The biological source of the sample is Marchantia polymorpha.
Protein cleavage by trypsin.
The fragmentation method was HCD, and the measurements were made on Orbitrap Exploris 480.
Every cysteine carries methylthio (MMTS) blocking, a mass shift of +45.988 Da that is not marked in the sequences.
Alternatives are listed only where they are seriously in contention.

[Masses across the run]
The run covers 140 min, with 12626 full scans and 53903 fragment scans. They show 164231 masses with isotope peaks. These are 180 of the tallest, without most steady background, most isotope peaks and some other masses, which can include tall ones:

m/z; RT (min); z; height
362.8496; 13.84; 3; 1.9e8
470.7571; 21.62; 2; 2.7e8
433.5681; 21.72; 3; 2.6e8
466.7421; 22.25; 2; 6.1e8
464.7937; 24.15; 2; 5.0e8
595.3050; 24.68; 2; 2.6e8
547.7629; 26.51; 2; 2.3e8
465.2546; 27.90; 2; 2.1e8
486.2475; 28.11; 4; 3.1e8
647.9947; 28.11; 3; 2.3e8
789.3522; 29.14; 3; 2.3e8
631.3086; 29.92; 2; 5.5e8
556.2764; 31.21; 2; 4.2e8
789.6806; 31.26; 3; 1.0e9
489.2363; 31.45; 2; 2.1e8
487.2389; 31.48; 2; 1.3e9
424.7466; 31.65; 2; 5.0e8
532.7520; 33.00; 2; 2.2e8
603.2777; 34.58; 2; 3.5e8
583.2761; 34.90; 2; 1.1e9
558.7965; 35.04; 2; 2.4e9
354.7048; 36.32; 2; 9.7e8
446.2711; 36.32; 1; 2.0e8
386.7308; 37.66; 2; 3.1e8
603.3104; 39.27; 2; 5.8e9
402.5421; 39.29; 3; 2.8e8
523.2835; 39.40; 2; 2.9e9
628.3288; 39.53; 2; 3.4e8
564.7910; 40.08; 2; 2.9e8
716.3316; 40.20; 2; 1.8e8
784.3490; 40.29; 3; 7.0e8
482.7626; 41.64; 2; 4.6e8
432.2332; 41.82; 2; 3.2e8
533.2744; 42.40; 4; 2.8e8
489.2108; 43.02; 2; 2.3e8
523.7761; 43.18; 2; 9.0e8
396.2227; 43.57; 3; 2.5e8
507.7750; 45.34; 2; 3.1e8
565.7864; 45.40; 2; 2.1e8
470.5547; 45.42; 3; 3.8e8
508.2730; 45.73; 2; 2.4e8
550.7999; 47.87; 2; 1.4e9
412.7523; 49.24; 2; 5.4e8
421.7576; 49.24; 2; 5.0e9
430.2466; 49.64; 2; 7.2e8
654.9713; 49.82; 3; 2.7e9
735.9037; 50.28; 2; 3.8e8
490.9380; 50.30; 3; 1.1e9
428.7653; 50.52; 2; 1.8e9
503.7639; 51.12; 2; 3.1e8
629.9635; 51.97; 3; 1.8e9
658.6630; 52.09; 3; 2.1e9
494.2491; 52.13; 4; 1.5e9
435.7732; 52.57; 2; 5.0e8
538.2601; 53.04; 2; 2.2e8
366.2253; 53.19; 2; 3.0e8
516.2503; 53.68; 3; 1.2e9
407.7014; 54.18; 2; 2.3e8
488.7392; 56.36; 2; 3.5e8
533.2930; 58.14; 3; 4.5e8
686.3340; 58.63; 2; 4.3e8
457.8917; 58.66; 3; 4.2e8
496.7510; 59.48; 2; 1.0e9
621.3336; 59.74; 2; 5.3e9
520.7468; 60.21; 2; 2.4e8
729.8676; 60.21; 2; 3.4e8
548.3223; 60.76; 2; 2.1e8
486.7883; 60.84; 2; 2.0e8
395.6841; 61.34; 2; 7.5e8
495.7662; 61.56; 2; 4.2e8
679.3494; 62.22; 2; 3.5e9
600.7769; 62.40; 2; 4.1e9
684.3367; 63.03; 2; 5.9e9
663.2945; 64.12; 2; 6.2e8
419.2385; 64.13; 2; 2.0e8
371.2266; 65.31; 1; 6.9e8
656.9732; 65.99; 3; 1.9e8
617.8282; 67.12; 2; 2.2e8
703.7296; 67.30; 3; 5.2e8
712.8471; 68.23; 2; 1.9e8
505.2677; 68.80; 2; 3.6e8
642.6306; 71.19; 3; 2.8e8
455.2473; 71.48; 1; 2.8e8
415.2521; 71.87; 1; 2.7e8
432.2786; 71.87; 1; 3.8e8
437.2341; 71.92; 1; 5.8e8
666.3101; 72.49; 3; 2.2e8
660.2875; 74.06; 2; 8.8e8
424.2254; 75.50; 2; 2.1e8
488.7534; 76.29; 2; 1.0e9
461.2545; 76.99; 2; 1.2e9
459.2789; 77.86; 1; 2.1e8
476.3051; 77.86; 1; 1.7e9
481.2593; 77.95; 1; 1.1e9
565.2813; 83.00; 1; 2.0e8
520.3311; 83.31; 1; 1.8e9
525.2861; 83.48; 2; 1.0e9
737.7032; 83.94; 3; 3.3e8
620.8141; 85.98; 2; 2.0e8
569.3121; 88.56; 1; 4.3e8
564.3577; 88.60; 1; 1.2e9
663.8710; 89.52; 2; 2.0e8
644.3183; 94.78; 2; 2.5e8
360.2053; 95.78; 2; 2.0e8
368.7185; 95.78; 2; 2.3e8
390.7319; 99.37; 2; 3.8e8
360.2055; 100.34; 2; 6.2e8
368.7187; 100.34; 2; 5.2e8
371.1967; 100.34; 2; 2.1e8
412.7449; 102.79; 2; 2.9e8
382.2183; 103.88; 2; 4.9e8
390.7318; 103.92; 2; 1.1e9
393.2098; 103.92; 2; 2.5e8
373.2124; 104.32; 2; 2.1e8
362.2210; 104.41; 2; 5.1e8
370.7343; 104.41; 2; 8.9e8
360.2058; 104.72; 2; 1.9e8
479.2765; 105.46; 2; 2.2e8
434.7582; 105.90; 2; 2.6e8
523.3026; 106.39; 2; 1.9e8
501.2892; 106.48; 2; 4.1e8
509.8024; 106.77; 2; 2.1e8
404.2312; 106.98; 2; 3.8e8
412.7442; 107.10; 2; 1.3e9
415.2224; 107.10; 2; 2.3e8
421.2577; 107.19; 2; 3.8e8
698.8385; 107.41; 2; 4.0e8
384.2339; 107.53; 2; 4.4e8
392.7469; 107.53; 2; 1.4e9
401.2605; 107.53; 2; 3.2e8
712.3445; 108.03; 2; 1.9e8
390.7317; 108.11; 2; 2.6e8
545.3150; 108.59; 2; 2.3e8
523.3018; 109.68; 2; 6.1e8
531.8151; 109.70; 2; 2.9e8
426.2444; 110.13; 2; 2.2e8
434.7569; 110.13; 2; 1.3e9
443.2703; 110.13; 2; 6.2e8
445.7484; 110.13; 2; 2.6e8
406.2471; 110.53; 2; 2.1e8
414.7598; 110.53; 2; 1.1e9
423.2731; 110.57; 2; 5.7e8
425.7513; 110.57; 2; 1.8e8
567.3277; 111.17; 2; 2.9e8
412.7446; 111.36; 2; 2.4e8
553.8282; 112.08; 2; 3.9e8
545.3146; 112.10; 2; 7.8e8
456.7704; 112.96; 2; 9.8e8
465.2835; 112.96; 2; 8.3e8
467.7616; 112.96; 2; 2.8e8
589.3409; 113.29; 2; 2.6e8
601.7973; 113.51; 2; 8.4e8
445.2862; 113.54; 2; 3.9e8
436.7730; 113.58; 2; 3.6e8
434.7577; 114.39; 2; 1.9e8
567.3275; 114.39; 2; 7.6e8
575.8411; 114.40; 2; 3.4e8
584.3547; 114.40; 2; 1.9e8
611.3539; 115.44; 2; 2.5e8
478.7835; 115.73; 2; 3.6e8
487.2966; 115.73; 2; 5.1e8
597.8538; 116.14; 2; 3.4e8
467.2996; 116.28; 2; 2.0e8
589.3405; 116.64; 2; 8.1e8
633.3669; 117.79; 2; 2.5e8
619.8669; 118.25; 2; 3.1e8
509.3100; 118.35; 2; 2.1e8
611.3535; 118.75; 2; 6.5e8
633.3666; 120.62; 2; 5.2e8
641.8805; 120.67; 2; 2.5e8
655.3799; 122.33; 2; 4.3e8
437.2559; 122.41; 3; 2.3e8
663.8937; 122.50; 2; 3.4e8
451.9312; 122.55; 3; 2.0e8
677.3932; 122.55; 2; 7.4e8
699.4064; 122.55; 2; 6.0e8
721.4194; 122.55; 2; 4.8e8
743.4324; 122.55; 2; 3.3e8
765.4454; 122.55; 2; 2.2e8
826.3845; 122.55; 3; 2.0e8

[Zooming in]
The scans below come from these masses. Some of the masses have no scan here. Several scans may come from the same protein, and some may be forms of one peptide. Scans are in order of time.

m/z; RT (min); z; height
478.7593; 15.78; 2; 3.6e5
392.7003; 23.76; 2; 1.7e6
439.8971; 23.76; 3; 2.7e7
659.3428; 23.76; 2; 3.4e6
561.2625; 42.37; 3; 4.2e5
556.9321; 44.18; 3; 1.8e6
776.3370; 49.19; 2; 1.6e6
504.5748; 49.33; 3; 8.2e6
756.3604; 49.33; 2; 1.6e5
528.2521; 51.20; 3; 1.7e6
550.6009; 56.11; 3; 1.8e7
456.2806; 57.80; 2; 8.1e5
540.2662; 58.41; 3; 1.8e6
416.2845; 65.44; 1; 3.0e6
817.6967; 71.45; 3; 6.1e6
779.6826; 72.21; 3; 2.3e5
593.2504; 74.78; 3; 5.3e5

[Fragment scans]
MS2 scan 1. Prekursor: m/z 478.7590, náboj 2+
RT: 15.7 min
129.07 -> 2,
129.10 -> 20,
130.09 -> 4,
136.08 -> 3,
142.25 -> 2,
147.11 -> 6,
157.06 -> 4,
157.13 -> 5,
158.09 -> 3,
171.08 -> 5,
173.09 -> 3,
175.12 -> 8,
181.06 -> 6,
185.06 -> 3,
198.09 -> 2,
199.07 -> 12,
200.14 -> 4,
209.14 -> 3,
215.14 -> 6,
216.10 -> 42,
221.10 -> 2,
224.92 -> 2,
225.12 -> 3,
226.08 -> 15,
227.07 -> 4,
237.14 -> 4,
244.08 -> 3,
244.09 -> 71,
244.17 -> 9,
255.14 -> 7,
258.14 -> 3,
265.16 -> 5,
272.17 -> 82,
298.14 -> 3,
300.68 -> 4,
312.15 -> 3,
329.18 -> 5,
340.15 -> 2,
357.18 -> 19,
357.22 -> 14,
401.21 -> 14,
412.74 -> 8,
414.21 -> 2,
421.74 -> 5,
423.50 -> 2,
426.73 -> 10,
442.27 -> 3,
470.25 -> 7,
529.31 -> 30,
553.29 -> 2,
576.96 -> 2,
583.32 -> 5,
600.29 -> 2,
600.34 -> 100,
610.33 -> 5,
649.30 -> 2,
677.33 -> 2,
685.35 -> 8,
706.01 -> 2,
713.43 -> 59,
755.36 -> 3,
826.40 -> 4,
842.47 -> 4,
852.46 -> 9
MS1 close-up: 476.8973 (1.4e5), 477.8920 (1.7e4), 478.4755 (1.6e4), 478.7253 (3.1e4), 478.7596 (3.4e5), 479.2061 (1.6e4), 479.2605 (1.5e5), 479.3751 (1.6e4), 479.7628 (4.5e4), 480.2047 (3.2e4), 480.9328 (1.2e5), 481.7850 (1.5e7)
Putative IDs: {"NELGGTIPR": "85%"}
Source protein: Uncharacterized protein (MARPO_0090s0013, A0A2R6WHD4)
Annotation: 158.09 -> y1-NH3, 175.12 -> y1, 215.14 -> int. TI, 216.10 -> a2, 226.08 -> b2-H2O, 227.07 -> b2-NH3, 244.09 -> b2, 255.14 -> y2-NH3, 272.17 -> y2, 300.68 -> y6++, 329.18 -> a3, 340.15 -> b3-NH3, 357.18 -> b3, 357.22 -> y7++, 412.74 -> y8-H2O++, 421.74 -> y8++, 470.25 -> parent-NH3++, 583.32 -> y6-NH3, 600.34 -> y6, 685.35 -> b7, 713.43 -> y7, 842.47 -> y8

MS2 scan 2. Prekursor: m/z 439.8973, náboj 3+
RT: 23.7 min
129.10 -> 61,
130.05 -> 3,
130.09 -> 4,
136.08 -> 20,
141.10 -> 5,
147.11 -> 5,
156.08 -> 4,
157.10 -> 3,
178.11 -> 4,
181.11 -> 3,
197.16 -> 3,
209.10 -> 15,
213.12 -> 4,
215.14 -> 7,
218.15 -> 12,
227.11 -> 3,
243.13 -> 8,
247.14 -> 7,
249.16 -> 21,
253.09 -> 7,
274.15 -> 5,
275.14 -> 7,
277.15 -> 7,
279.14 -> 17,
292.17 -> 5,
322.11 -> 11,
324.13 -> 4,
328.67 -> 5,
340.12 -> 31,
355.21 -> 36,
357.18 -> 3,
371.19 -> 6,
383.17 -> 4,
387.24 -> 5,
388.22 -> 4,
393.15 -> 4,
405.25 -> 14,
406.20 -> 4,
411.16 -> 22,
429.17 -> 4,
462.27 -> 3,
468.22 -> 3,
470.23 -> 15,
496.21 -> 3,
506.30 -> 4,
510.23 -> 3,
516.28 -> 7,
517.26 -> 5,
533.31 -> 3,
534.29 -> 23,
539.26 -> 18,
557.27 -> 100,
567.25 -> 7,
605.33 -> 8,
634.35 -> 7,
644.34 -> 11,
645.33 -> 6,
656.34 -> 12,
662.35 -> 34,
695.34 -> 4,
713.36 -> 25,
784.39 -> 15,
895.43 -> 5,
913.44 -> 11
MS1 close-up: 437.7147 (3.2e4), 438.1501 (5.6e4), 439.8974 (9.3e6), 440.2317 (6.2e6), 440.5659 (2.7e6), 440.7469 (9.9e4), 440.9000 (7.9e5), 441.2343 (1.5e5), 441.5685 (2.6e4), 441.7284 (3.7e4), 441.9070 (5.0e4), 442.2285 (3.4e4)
Putative IDs: {"KYIEAGVSDHAK": "99%"}
Source protein: H(+)-exporting diphosphatase (AXG93_4689s1650, A0A176WKK0)
Annotation: 129.10 -> y1-H2O, 130.09 -> y1-NH3, 136.08 -> imm Y, 147.11 -> y1, 157.10 -> int. GV, 178.11 -> y3++, 181.11 -> int. HA-CO, 209.10 -> int. HA, 215.14 -> int. IE-CO, 218.15 -> y2, 243.13 -> int. IE, 249.16 -> int. YI-CO, 253.09 -> int. DH, 274.15 -> b2-H2O, 275.14 -> b2-NH3, 277.15 -> int. YI, 279.14 -> y5++, 292.17 -> b2, 322.11 -> int. SDH-H2O, 324.13 -> int. DHA, 328.67 -> y6++, 340.12 -> int. SDH, 355.21 -> y3, 357.18 -> y7++, 371.19 -> int. IEAG, 387.24 -> b3-H2O, 388.22 -> b3-NH3, 405.25 -> b3, 406.20 -> int. YIE, 411.16 -> int. SDHA, 470.23 -> y4, 506.30 -> a4, 516.28 -> b4-H2O, 517.26 -> b4-NH3, 534.29 -> b4, 539.26 -> y5-H2O, 557.27 -> y5, 605.33 -> b5, 634.35 -> a6, 644.34 -> b6-H2O, 645.33 -> b6-NH3, 656.34 -> y6, 662.35 -> b6, 695.34 -> y7-H2O, 713.36 -> y7, 784.39 -> y8, 895.43 -> y9-H2O, 913.44 -> y9

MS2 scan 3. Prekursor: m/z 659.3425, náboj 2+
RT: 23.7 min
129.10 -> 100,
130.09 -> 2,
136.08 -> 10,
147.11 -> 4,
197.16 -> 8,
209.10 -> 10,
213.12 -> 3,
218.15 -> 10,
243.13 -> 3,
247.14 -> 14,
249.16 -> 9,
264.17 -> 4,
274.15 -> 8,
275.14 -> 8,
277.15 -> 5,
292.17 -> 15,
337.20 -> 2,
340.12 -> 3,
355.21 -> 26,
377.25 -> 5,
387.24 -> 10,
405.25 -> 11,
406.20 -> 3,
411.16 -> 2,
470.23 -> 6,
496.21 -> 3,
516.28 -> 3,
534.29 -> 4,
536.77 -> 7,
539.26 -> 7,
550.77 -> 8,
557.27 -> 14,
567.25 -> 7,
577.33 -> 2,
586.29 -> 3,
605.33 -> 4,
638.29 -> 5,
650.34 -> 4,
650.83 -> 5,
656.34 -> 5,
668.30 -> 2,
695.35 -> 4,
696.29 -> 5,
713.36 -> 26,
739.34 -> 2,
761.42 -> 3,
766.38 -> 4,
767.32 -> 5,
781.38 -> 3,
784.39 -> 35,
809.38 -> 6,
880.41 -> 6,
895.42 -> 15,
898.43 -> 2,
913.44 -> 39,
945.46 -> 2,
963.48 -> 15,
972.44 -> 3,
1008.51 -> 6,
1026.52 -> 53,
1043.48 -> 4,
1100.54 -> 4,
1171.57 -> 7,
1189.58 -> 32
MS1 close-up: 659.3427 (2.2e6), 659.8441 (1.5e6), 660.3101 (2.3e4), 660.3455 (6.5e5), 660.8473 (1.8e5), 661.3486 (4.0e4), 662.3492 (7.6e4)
Same neutral mass as scan 2, in a different charge state and at about the same time. Shared peaks include scan 2's y2, y3, y4, y5, y6, y7, y8 and y9.
Putative IDs: {"KYIEAGVSDHAK": "99%"}
Source protein: H(+)-exporting diphosphatase (AXG93_4689s1650, A0A176WKK0)
Annotation: 129.10 -> y1-H2O, 130.09 -> y1-NH3, 136.08 -> imm Y, 147.11 -> y1, 209.10 -> int. HA, 218.15 -> y2, 243.13 -> int. IE, 249.16 -> int. YI-CO, 264.17 -> a2, 274.15 -> b2-H2O, 275.14 -> b2-NH3, 277.15 -> int. YI, 292.17 -> b2, 337.20 -> y3-H2O, 340.12 -> int. SDH, 355.21 -> y3, 377.25 -> a3, 387.24 -> b3-H2O, 405.25 -> b3, 406.20 -> int. YIE, 411.16 -> int. SDHA, 470.23 -> y4, 516.28 -> b4-H2O, 534.29 -> b4, 539.26 -> y5-H2O, 550.77 -> b10++, 557.27 -> y5, 577.33 -> a5, 586.29 -> b11++, 605.33 -> b5, 650.34 -> parent-H2O++, 650.83 -> parent-NH3++, 656.34 -> y6, 695.35 -> y7-H2O, 713.36 -> y7, 761.42 -> b7, 766.38 -> y8-H2O, 784.39 -> y8, 895.42 -> y9-H2O, 913.44 -> y9, 945.46 -> b9-H2O, 963.48 -> b9, 1008.51 -> y10-H2O, 1026.52 -> y10, 1100.54 -> b10, 1171.57 -> b11, 1189.58 -> y11

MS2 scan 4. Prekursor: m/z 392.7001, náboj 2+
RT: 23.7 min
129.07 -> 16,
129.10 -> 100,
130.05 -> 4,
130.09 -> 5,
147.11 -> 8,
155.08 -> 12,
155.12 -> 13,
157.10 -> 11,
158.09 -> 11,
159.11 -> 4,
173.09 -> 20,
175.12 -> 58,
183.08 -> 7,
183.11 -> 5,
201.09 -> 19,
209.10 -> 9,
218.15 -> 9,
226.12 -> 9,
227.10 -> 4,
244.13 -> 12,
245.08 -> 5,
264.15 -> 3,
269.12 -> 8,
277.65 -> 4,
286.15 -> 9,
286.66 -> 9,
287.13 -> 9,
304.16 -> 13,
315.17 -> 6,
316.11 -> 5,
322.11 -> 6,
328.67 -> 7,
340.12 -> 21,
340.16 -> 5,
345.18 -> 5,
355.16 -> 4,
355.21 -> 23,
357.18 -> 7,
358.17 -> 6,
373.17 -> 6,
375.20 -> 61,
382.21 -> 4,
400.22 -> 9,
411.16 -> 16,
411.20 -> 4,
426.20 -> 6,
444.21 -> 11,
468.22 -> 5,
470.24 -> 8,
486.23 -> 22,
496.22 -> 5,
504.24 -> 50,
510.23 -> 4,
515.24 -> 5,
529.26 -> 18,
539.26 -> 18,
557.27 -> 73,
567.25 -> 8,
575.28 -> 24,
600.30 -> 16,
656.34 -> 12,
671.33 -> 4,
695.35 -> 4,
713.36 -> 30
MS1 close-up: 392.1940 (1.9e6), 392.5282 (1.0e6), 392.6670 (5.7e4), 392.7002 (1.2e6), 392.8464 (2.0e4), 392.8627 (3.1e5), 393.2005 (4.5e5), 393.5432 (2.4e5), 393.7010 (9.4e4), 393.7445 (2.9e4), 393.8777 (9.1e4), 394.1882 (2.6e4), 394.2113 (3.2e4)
Relative to scan 2, the neutral mass is about 533.28 Da lighter. The two peak together, so the shorter may have broken off the longer in the ion source. Recurring here: scan 2's y2, y3, y4, y5, y6, y6++, y7 and y7++. Shifted by that mass: that scan's b6 to 129.07 (b2 here).
Putative IDs: {"AGVSDHAK": "99%"}
Source protein: H(+)-exporting diphosphatase (AXG93_4689s1650, A0A176WKK0)
Annotation: 129.07 -> b2, 129.10 -> y1-H2O, 130.09 -> y1-NH3, 147.11 -> y1, 218.15 -> y2, 226.12 -> int. GVS-H2O, 244.13 -> int. GVS, 315.17 -> b4, 322.11 -> int. SDH-H2O, 328.67 -> y6++, 340.12 -> int. SDH, 355.21 -> y3, 357.18 -> y7++, 411.16 -> int. SDHA, 470.24 -> y4, 539.26 -> y5-H2O, 557.27 -> y5, 567.25 -> b6, 656.34 -> y6, 695.35 -> y7-H2O, 713.36 -> y7

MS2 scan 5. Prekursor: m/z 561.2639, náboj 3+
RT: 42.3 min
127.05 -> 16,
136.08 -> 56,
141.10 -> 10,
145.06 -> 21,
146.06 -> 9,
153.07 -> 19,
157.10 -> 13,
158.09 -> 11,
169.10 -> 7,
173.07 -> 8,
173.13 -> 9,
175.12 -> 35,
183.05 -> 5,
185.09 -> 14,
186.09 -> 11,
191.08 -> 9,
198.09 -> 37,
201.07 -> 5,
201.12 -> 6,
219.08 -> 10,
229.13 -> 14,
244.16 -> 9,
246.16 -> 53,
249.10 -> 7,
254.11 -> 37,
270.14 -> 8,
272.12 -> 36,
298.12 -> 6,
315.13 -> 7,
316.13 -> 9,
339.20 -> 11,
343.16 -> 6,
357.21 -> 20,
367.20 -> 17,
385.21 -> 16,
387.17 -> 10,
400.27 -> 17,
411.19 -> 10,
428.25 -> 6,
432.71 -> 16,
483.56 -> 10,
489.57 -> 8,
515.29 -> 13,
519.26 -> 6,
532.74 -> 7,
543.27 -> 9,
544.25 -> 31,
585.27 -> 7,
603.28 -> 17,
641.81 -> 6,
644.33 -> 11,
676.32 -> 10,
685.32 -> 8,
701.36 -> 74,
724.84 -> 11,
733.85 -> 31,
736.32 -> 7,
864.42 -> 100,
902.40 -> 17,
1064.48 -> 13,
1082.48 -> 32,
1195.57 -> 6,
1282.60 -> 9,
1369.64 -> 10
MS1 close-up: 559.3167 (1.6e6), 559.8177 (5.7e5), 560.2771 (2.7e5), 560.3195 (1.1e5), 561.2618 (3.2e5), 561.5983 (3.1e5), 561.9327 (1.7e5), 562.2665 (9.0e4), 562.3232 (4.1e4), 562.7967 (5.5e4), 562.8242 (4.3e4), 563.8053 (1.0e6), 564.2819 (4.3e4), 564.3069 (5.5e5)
Putative IDs: {"GSAPSSIW[Dioxidation]YGEDRPK": "90%"}
Source protein: a variant or close relative of Chlorophyll a-b binding protein, chloroplastic (AXG93_3698s1160, A0A176VXF1)
Annotation: 127.05 -> b2-H2O, 136.08 -> imm Y, 141.10 -> int. AP-CO, 145.06 -> b2, 157.10 -> int. PS-CO, 169.10 -> int. AP, 173.13 -> int. SI-CO, 185.09 -> int. PS, 198.09 -> b3-H2O, 201.12 -> int. SI, 244.16 -> y2, 254.11 -> int. PSS-H2O, 272.12 -> int. PSS, 343.16 -> int. SAPS, 385.21 -> int. PSSI, 400.27 -> y3, 432.71 -> y7++, 489.57 -> y12+++, 515.29 -> y4, 532.74 -> y8-H2O++, 603.28 -> int. PSSIW[Dioxidation], 641.81 -> y10++, 644.33 -> y5, 676.32 -> y11-H2O++, 685.32 -> y11++, 701.36 -> y6, 724.84 -> y12-H2O++, 733.85 -> y12++, 864.42 -> y7, 1064.48 -> y8-H2O, 1082.48 -> y8, 1195.57 -> y9, 1282.60 -> y10, 1369.64 -> y11

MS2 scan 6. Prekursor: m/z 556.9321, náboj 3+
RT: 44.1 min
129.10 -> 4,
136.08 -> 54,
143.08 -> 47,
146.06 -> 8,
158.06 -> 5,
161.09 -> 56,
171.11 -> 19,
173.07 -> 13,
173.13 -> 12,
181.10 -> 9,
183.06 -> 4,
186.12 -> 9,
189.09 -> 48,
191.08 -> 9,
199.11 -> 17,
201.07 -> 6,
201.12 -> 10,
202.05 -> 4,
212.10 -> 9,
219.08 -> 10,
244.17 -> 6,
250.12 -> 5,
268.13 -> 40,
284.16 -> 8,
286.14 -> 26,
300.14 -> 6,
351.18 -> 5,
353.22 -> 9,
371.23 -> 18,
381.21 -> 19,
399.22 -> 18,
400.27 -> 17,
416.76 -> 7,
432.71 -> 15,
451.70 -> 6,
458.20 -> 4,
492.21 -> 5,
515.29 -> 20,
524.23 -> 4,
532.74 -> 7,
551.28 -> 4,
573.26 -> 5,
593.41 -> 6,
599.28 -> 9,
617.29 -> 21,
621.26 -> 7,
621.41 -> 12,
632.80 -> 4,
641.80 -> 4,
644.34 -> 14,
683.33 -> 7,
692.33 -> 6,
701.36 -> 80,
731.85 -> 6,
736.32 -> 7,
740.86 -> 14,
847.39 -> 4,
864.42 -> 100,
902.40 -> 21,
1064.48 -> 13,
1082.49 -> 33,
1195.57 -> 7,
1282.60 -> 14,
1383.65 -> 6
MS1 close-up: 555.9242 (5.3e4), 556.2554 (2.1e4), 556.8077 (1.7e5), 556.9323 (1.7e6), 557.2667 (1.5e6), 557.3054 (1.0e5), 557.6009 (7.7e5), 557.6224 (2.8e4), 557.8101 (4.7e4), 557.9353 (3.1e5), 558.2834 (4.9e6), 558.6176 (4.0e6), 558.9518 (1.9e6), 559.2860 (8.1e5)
Putative IDs: {"STPTSIW[Dioxidation]YGEDRPK": "90%"}
Source protein: a variant or close relative of Chlorophyll a-b binding protein, chloroplastic (AXG93_3698s1160, A0A176VXF1)
Annotation: 129.10 -> y1-H2O, 136.08 -> imm Y, 161.09 -> a2, 171.11 -> int. TP-CO, 173.13 -> int. SI-CO, 181.10 -> int. TP-H2O, 189.09 -> b2, 199.11 -> int. TP, 201.12 -> int. SI, 244.17 -> y2, 268.13 -> b3-H2O, 286.14 -> b3, 351.18 -> y6++, 399.22 -> int. PTSI, 400.27 -> y3, 432.71 -> y7++, 458.20 -> int. GEDR, 515.29 -> y4, 532.74 -> y8-H2O++, 617.29 -> int. PTSIW[Dioxidation], 632.80 -> y10-H2O++, 641.80 -> y10++, 644.34 -> y5, 683.33 -> y11-H2O++, 692.33 -> y11++, 701.36 -> y6, 731.85 -> y12-H2O++, 740.86 -> y12++, 847.39 -> y7-NH3, 864.42 -> y7, 1064.48 -> y8-H2O, 1082.49 -> y8, 1195.57 -> y9, 1282.60 -> y10, 1383.65 -> y11

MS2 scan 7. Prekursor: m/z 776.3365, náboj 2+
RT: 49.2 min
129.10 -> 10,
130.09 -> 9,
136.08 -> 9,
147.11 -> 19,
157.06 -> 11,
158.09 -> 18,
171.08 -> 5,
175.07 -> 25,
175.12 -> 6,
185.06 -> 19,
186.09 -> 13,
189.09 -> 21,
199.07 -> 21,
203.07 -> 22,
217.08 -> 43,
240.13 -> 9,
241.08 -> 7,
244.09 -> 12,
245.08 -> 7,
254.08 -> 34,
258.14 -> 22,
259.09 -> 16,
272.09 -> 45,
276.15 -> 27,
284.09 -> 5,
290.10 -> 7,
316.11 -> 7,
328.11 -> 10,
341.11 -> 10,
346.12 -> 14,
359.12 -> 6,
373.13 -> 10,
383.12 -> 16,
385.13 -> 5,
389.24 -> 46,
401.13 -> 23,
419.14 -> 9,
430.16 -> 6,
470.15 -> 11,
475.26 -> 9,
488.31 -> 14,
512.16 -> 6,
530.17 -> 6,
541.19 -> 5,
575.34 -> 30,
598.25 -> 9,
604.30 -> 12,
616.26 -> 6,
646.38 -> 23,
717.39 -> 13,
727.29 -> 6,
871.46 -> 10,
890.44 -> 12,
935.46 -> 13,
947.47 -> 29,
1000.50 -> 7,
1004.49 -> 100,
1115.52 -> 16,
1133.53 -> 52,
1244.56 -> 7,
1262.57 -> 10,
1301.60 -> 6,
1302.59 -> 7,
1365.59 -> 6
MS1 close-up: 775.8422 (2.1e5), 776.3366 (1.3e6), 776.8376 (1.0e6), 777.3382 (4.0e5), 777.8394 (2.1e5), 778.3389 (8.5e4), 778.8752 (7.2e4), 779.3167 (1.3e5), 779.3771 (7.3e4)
Putative IDs: {"DSSEEGGDEASVIEK": "99%"}
Source protein: H(+)-exporting diphosphatase (AXG93_4689s1650, A0A176WKK0)
Annotation: 129.10 -> y1-H2O, 130.09 -> y1-NH3, 147.11 -> y1, 175.07 -> a2, 185.06 -> b2-H2O, 189.09 -> int. SE-CO, 199.07 -> int. SE-H2O, 203.07 -> b2, 217.08 -> int. SE, 241.08 -> int. EE-H2O, 244.09 -> int. EGG, 245.08 -> int. DE, 258.14 -> y2-H2O, 259.09 -> int. EE, 272.09 -> b3-H2O, 276.15 -> y2, 290.10 -> b3, 316.11 -> int. EEG, 328.11 -> int. SEE-H2O, 346.12 -> int. SEE, 359.12 -> int. EGGD, 373.13 -> int. EEGG, 389.24 -> y3, 401.13 -> b4-H2O, 419.14 -> b4, 488.31 -> y4, 530.17 -> b5-H2O, 575.34 -> y5, 646.38 -> y6, 890.44 -> y8, 947.47 -> y9, 1004.49 -> y10, 1115.52 -> y11-H2O, 1133.53 -> y11, 1244.56 -> y12-H2O, 1262.57 -> y12

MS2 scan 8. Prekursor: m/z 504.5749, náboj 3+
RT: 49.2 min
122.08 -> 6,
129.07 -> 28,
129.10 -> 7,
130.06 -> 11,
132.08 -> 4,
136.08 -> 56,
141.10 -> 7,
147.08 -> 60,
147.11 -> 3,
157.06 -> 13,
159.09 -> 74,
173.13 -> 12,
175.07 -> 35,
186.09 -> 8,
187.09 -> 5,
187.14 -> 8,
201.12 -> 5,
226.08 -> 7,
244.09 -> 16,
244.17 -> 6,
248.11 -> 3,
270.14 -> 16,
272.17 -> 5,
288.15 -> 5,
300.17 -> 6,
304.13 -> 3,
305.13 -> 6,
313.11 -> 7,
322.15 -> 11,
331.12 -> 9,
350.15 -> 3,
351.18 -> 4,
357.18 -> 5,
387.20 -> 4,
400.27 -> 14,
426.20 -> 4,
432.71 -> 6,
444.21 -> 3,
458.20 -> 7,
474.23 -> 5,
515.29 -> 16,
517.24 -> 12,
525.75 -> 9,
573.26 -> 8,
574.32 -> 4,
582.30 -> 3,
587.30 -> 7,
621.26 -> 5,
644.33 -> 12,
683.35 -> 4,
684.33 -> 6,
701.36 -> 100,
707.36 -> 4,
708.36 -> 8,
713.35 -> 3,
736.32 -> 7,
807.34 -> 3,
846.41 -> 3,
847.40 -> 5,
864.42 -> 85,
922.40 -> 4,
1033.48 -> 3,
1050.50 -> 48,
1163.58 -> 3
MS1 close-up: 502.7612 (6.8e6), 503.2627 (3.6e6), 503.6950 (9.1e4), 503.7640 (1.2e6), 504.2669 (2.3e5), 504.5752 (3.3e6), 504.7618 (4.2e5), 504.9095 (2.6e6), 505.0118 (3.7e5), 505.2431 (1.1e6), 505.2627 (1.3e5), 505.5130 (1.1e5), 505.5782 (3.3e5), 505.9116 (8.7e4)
Putative IDs: {"SSSSIWYGEDRPK": "99%"}
Source protein: a variant or close relative of Chlorophyll a-b binding protein, chloroplastic (AXG93_3698s1160, A0A176VXF1)
Annotation: 129.10 -> y1-H2O, 136.08 -> imm Y, 147.08 -> a2, 147.11 -> y1, 157.06 -> b2-H2O, 159.09 -> imm W, 173.13 -> int. SI-CO, 175.07 -> b2, 201.12 -> int. SI, 244.09 -> b3-H2O, 244.17 -> y2, 270.14 -> int. SSI-H2O, 272.17 -> int. IW-CO, 288.15 -> int. SSI, 300.17 -> int. IW, 322.15 -> int. WY-CO, 331.12 -> b4-H2O, 350.15 -> int. WY, 351.18 -> y6++, 387.20 -> int. SIW, 400.27 -> y3, 432.71 -> y7++, 444.21 -> b5-H2O, 458.20 -> int. GEDR, 474.23 -> int. SSIW, 515.29 -> y4, 517.24 -> y8-NH3++, 525.75 -> y8++, 582.30 -> y9++, 644.33 -> y5, 683.35 -> y6-H2O, 684.33 -> y6-NH3, 701.36 -> y6, 846.41 -> y7-H2O, 847.40 -> y7-NH3, 864.42 -> y7, 1033.48 -> y8-NH3, 1050.50 -> y8, 1163.58 -> y9

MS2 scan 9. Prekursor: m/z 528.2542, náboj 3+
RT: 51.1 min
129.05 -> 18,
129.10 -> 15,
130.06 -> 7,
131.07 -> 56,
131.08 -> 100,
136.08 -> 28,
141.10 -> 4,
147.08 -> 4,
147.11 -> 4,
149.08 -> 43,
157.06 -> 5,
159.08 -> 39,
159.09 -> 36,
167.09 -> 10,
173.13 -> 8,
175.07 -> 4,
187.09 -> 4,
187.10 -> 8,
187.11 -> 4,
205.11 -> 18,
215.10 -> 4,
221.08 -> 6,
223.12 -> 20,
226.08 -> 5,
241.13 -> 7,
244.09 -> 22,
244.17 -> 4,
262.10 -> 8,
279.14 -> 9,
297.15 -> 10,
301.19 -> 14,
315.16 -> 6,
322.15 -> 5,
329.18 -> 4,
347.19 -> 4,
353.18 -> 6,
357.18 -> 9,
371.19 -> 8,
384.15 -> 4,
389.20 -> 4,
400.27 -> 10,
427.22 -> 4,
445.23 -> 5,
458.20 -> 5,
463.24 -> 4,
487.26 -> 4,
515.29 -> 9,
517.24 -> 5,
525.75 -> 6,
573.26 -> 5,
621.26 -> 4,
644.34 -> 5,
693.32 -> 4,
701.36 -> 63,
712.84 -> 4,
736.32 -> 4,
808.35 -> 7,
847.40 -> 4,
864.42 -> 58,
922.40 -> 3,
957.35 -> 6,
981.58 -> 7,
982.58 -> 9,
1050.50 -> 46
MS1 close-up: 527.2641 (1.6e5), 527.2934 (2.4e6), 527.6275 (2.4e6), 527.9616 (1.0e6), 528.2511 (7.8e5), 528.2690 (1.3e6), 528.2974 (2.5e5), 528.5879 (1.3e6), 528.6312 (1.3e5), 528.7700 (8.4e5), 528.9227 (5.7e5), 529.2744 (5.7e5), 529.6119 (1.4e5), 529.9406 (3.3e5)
Putative IDs: {"SASSSIWYGEDRPK": "99%"}
Source protein: a variant or close relative of Chlorophyll a-b binding protein, chloroplastic (AXG93_3698s1160, A0A176VXF1)
Annotation: 129.10 -> y1-H2O, 131.08 -> a2, 136.08 -> imm Y, 147.08 -> int. SS-CO, 147.11 -> y1, 157.06 -> int. SS-H2O, 159.08 -> b2, 159.09 -> imm W, 175.07 -> int. SS, 244.09 -> int. SSS-H2O, 244.17 -> y2, 262.10 -> int. SSS, 400.27 -> y3, 458.20 -> int. GEDR, 515.29 -> y4, 517.24 -> y8-NH3++, 525.75 -> y8++, 644.34 -> y5, 701.36 -> y6, 712.84 -> y12++, 847.40 -> y7-NH3, 864.42 -> y7, 1050.50 -> y8

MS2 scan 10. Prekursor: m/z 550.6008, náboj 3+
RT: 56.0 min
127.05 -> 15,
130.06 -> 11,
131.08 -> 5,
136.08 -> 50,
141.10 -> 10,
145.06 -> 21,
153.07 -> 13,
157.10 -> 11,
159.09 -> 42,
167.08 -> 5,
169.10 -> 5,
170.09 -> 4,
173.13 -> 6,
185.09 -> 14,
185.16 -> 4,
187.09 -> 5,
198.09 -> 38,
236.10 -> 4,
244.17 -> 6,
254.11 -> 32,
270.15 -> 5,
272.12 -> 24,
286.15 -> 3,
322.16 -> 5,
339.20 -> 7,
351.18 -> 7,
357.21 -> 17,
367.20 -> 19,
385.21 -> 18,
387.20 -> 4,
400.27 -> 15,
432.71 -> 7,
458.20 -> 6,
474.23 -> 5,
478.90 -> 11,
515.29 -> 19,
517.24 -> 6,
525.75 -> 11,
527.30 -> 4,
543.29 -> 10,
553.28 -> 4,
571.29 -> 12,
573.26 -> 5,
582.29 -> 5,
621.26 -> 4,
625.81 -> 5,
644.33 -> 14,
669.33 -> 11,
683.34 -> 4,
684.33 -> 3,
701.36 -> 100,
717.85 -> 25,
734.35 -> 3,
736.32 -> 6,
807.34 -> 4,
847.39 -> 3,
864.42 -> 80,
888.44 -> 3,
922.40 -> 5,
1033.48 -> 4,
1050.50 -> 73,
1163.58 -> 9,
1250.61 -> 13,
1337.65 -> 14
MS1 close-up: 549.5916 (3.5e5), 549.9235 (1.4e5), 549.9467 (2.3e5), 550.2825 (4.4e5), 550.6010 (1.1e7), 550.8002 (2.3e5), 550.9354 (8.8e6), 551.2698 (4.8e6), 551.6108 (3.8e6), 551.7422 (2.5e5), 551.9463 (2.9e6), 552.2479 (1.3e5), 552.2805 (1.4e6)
Compared with scan 5, this peptide measures about 31.99 Da lighter. The peaks in common include scan 5's b2, y2, y3, y4, y5, y6, y7 and y7++. Moved by the same mass, divided by the ion's charge: scan 5's y8 to 1050.50, y9 to 1163.58, y10 to 1250.61, y10++ to 625.81, y11 to 1337.65.
Putative IDs: {"GSAPSSIWYGEDRPK": "99%"}
Source protein: a variant or close relative of Chlorophyll a-b binding protein, chloroplastic (AXG93_3698s1160, A0A176VXF1)
Annotation: 127.05 -> b2-H2O, 136.08 -> imm Y, 141.10 -> int. AP-CO, 145.06 -> b2, 157.10 -> int. PS-CO, 159.09 -> imm W, 167.08 -> int. PS-H2O, 169.10 -> int. AP, 185.09 -> int. PS, 198.09 -> b3-H2O, 244.17 -> y2, 254.11 -> int. PSS-H2O, 272.12 -> int. PSS, 351.18 -> y6++, 385.21 -> int. PSSI, 387.20 -> int. SIW, 400.27 -> y3, 432.71 -> y7++, 458.20 -> int. GEDR, 474.23 -> int. SSIW, 478.90 -> y12+++, 515.29 -> y4, 517.24 -> y8-NH3++, 525.75 -> y8++, 571.29 -> int. PSSIW, 582.29 -> y9++, 625.81 -> y10++, 644.33 -> y5, 669.33 -> y11++, 683.34 -> y6-H2O, 684.33 -> y6-NH3, 701.36 -> y6, 717.85 -> y12++, 734.35 -> int. PSSIWY, 847.39 -> y7-NH3, 864.42 -> y7, 1033.48 -> y8-NH3, 1050.50 -> y8, 1163.58 -> y9, 1250.61 -> y10, 1337.65 -> y11

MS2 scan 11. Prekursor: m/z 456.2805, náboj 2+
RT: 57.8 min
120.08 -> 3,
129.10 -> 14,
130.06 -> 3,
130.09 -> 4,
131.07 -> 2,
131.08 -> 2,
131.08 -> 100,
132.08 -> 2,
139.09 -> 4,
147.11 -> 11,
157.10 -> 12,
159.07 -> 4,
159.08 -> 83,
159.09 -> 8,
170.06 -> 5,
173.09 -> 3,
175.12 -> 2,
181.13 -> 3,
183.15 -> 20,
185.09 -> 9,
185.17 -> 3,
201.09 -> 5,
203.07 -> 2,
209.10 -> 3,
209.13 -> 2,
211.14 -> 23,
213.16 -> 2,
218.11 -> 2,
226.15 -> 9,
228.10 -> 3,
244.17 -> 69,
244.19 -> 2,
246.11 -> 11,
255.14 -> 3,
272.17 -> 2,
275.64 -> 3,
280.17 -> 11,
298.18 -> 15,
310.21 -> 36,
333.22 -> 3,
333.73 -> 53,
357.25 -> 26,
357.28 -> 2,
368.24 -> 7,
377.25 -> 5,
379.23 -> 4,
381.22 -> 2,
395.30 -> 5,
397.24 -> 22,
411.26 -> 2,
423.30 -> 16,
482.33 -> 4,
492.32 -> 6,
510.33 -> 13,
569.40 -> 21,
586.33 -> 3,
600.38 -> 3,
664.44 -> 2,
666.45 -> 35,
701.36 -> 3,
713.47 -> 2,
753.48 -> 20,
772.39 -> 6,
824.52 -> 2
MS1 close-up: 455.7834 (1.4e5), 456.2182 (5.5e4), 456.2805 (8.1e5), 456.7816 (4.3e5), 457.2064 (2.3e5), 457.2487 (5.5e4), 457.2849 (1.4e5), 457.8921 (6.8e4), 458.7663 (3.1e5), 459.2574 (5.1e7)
Putative IDs: {"SASPLVLPK": "99%"}
Source protein: Proteasome subunit beta (AXG93_154s1130, A0A176VI70)
Annotation: 129.10 -> y1-H2O, 130.09 -> y1-NH3, 131.08 -> a2, 147.11 -> y1, 157.10 -> int. SP-CO, 159.08 -> b2, 183.15 -> int. PL-CO, 185.09 -> int. SP, 185.17 -> int. LV-CO, 211.14 -> int. PL, 213.16 -> int. LV, 218.11 -> a3, 226.15 -> y2-H2O, 228.10 -> b3-H2O, 244.17 -> y2, 246.11 -> b3, 280.17 -> int. SPL-H2O, 298.18 -> int. SPL, 310.21 -> int. PLV, 333.73 -> y6++, 357.25 -> y3, 368.24 -> y7-H2O++, 377.25 -> y7++, 397.24 -> int. SPLV, 423.30 -> int. PLVL, 569.40 -> y5, 666.45 -> y6, 753.48 -> y7, 824.52 -> y8

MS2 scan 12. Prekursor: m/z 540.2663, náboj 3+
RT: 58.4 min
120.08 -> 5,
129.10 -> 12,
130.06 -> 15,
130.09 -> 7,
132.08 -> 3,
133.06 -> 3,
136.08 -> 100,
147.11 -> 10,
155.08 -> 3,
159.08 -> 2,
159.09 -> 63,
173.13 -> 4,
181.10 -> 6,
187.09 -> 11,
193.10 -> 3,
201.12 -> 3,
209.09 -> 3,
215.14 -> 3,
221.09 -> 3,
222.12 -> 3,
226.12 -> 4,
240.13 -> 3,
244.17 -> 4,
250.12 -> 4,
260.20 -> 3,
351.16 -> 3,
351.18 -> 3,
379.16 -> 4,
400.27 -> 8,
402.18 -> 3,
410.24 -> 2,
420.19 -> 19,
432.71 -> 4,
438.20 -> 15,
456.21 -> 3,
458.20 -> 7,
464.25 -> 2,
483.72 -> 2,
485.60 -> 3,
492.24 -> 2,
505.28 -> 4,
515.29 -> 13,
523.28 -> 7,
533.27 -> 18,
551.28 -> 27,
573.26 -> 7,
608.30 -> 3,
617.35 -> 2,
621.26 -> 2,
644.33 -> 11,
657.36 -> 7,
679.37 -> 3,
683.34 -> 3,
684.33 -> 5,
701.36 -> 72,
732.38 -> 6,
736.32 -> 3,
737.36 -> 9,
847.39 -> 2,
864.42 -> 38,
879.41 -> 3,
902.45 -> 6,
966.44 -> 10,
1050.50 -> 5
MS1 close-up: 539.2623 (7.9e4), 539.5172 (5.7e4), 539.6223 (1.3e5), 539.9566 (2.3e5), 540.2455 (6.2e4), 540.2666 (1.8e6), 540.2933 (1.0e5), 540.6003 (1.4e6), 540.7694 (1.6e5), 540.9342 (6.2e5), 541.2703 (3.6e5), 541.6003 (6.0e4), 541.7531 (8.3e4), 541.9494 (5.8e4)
Putative IDs: {"ST[Dehydrated]PTSIWYGEDRPK": "45%", "S[Dehydrated]TPTSIWYGEDRPK": "35%", "STPT[Dehydrated]SIWYGEDRPK": "10%"}
Source protein: a variant or close relative of Chlorophyll a-b binding protein, chloroplastic (AXG93_3698s1160, A0A176VXF1)
Annotation (top candidate): 129.10 -> y1-H2O, 130.09 -> y1-NH3, 136.08 -> imm Y, 147.11 -> y1, 159.09 -> imm W, 173.13 -> int. SI-CO, 181.10 -> int. T[Dehydrated]P, 193.10 -> int. YG-CO, 201.12 -> int. SI, 221.09 -> int. YG, 240.13 -> a3, 244.17 -> y2, 250.12 -> b3-H2O, 351.16 -> b4-H2O, 351.18 -> y6++, 400.27 -> y3, 432.71 -> y7++, 438.20 -> b5-H2O, 456.21 -> b5, 458.20 -> int. GEDR, 515.29 -> y4, 551.28 -> b6-H2O, 644.33 -> y5, 683.34 -> y6-H2O, 684.33 -> y6-NH3, 701.36 -> y6, 737.36 -> b7-H2O, 847.39 -> y7-NH3, 864.42 -> y7, 1050.50 -> y8

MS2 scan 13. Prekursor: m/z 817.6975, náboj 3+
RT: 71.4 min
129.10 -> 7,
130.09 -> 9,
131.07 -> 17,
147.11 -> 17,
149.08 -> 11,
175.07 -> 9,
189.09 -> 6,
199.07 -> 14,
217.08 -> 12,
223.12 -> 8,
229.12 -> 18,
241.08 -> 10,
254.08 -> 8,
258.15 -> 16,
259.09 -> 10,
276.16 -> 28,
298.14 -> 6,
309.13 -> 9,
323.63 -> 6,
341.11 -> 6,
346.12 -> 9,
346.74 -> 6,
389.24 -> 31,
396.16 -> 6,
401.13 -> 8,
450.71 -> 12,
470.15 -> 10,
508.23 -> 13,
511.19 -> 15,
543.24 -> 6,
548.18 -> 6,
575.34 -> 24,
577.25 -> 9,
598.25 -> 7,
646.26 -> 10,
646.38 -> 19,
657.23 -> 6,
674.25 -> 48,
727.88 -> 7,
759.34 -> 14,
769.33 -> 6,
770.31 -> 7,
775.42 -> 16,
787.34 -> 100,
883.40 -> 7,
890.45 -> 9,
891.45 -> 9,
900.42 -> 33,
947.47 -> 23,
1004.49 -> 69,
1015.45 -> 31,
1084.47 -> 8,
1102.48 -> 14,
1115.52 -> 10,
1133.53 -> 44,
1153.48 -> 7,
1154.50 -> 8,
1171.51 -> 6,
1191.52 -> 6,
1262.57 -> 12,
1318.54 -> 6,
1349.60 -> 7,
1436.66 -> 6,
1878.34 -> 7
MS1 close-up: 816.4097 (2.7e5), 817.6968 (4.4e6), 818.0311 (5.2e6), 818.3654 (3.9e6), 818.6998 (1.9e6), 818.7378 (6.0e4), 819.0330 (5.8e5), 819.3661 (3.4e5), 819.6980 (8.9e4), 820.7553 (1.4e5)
Relative to scan 7, this peptide measures about 899.41 Da heavier. The peaks in common include that scan's y3, y5, y6, y8, y9, y10, y11 and y12. Shifted by that mass: that scan's b2 to 1102.48 (b10 here), b4 to 1318.54 (b12 here).
Putative IDs: {"NGHSDYLLDSSEEGGDEASVIEK": "99%"}
Source protein: H(+)-exporting diphosphatase (AXG93_4689s1650, A0A176WKK0)
Annotation: 129.10 -> y1-H2O, 130.09 -> y1-NH3, 147.11 -> y1, 175.07 -> int. SS, 189.09 -> int. SE-CO, 199.07 -> int. SE-H2O, 217.08 -> int. SE, 229.12 -> int. LD, 241.08 -> int. EE-H2O, 258.15 -> y2-H2O, 259.09 -> int. EE, 276.16 -> y2, 309.13 -> b3, 346.12 -> int. SEE, 389.24 -> y3, 396.16 -> b4, 450.71 -> b8++, 508.23 -> b9++, 511.19 -> b5, 575.34 -> y5, 646.26 -> a6, 646.38 -> y6, 657.23 -> b6-NH3, 674.25 -> b6, 759.34 -> a7, 769.33 -> b7-H2O, 770.31 -> b7-NH3, 775.42 -> y7, 787.34 -> b7, 883.40 -> b8-NH3, 890.45 -> y8, 891.45 -> y8 isotope, 900.42 -> b8, 947.47 -> y9, 1004.49 -> y10, 1015.45 -> b9, 1084.47 -> b10-H2O, 1102.48 -> b10, 1115.52 -> y11-H2O, 1133.53 -> y11, 1171.51 -> b11-H2O, 1262.57 -> y12, 1318.54 -> b12, 1349.60 -> y13

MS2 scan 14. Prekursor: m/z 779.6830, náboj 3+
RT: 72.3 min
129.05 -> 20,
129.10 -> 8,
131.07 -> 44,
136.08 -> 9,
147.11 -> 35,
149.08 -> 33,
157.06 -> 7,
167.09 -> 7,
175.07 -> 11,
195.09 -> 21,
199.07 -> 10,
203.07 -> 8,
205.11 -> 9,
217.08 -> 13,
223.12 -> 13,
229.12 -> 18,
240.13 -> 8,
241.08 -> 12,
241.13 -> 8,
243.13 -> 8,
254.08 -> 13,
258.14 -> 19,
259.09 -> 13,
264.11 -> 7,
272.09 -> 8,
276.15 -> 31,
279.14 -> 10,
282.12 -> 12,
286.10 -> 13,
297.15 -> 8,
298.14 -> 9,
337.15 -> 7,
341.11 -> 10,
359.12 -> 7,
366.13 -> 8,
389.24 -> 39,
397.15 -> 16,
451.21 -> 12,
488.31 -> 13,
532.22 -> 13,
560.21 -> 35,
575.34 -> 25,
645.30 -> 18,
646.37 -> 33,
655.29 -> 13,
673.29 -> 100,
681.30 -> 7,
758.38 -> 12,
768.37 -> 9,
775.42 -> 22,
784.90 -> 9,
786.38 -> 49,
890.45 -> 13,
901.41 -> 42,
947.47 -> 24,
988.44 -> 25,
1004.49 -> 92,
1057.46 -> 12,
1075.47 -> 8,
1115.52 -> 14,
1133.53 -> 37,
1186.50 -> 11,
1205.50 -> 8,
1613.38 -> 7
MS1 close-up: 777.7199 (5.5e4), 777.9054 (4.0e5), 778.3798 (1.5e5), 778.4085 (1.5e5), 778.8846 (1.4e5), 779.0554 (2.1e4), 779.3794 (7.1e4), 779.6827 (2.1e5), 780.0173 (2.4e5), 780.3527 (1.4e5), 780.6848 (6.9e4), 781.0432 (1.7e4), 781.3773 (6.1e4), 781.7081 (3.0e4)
Relative to scan 13, this peptide measures about 114.04 Da lighter. Shared peaks include scan 13's y3, y5, y6, y7, y8, y9, y10 and y11. Moved by the same mass: scan 13's b3 to 195.09 (b2 here), b4 to 282.12 (b3 here), b5 to 397.15 (b4 here), b6 to 560.21 (b5 here), b7 to 673.29 (b6 here).
Putative IDs: {"GHSDYLLDSSEEGGDEASVIEK": "99%"}
Source protein: H(+)-exporting diphosphatase (AXG93_4689s1650, A0A176WKK0)
Annotation: 129.10 -> y1-H2O, 136.08 -> imm Y, 147.11 -> y1, 157.06 -> int. SS-H2O, 167.09 -> a2, 175.07 -> int. SS, 195.09 -> b2, 199.07 -> int. SE-H2O, 203.07 -> int. SD, 217.08 -> int. SE, 229.12 -> int. LD, 241.08 -> int. EE-H2O, 243.13 -> int. IE, 258.14 -> y2-H2O, 259.09 -> int. EE, 264.11 -> b3-H2O, 276.15 -> y2, 282.12 -> b3, 337.15 -> b6++, 359.12 -> int. EGGD, 366.13 -> int. SDY, 389.24 -> y3, 397.15 -> b4, 451.21 -> b8++, 488.31 -> y4, 532.22 -> a5, 560.21 -> b5, 575.34 -> y5, 645.30 -> a6, 646.37 -> y6, 655.29 -> b6-H2O, 673.29 -> b6, 758.38 -> a7, 768.37 -> b7-H2O, 775.42 -> y7, 786.38 -> b7, 890.45 -> y8, 901.41 -> b8, 947.47 -> y9, 988.44 -> b9, 1004.49 -> y10, 1057.46 -> b10-H2O, 1075.47 -> b10, 1115.52 -> y11-H2O, 1133.53 -> y11, 1186.50 -> b11-H2O

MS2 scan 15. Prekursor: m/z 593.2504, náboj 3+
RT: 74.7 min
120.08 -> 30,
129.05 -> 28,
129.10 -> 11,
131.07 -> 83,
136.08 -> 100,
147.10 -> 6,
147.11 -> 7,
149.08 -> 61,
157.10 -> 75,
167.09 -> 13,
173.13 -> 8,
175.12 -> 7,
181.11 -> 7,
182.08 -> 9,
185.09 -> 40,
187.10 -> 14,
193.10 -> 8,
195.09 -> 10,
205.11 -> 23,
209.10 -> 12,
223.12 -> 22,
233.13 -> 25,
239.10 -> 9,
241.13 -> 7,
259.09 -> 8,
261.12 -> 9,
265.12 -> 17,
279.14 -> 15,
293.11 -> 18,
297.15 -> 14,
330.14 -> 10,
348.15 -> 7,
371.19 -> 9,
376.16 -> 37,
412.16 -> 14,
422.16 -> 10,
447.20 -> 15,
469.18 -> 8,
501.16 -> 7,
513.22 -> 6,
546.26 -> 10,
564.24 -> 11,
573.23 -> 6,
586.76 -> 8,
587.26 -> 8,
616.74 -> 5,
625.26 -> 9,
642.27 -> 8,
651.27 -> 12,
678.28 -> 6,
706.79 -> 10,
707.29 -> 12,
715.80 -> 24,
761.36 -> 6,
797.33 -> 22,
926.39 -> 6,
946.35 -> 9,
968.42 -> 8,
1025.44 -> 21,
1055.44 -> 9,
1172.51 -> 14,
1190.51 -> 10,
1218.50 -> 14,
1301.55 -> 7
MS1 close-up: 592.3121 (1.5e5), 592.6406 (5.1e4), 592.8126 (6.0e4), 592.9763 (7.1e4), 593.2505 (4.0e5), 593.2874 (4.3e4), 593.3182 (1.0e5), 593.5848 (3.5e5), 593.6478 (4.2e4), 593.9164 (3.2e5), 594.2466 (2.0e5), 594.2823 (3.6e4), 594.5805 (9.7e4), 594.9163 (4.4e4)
Putative IDs: no reliable match

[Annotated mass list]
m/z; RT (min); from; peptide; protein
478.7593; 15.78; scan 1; NELGGTIPR; Uncharacterized protein (A0A2R6WHD4)
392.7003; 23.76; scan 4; AGVSDHAK; H(+)-exporting diphosphatase (A0A176WKK0)
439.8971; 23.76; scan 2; KYIEAGVSDHAK; H(+)-exporting diphosphatase (A0A176WKK0)
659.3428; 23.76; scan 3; KYIEAGVSDHAK; H(+)-exporting diphosphatase (A0A176WKK0)
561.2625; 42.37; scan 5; GSAPSSIW[Dioxidation]YGEDRPK; a variant or close relative of Chlorophyll a-b binding protein, chloroplastic (A0A176VXF1)
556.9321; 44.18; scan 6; STPTSIW[Dioxidation]YGEDRPK; a variant or close relative of Chlorophyll a-b binding protein, chloroplastic (A0A176VXF1)
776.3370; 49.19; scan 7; DSSEEGGDEASVIEK; H(+)-exporting diphosphatase (A0A176WKK0)
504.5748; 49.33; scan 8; SSSSIWYGEDRPK; a variant or close relative of Chlorophyll a-b binding protein, chloroplastic (A0A176VXF1)
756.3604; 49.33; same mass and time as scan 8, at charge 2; SSSSIWYGEDRPK; a variant or close relative of Chlorophyll a-b binding protein, chloroplastic (A0A176VXF1)
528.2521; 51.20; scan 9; SASSSIWYGEDRPK; a variant or close relative of Chlorophyll a-b binding protein, chloroplastic (A0A176VXF1)
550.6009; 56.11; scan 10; GSAPSSIWYGEDRPK; a variant or close relative of Chlorophyll a-b binding protein, chloroplastic (A0A176VXF1)
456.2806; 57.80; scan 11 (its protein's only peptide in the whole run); SASPLVLPK; Proteasome subunit beta (A0A176VI70) (rests on one peptide)
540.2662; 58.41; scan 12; ST[Dehydrated]PTSIWYGEDRPK (site uncertain); a variant or close relative of Chlorophyll a-b binding protein, chloroplastic (A0A176VXF1)
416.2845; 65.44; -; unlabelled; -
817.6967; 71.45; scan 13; NGHSDYLLDSSEEGGDEASVIEK; H(+)-exporting diphosphatase (A0A176WKK0)
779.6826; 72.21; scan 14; GHSDYLLDSSEEGGDEASVIEK; H(+)-exporting diphosphatase (A0A176WKK0)
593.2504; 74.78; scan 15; unlabelled; -

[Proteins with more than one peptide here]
- Scans 2, 3, 4, 7, 13 and 14: 5 peptides of H(+)-exporting diphosphatase (AXG93_4689s1650, A0A176WKK0). These scans cover residues 49-71 and 694-705 of its 766 residues.
- Scans 5, 6, 8, 9, 10 and 12: 4 peptides of Chlorophyll a-b binding protein, chloroplastic (AXG93_3698s1160, A0A176VXF1) or of its close relatives.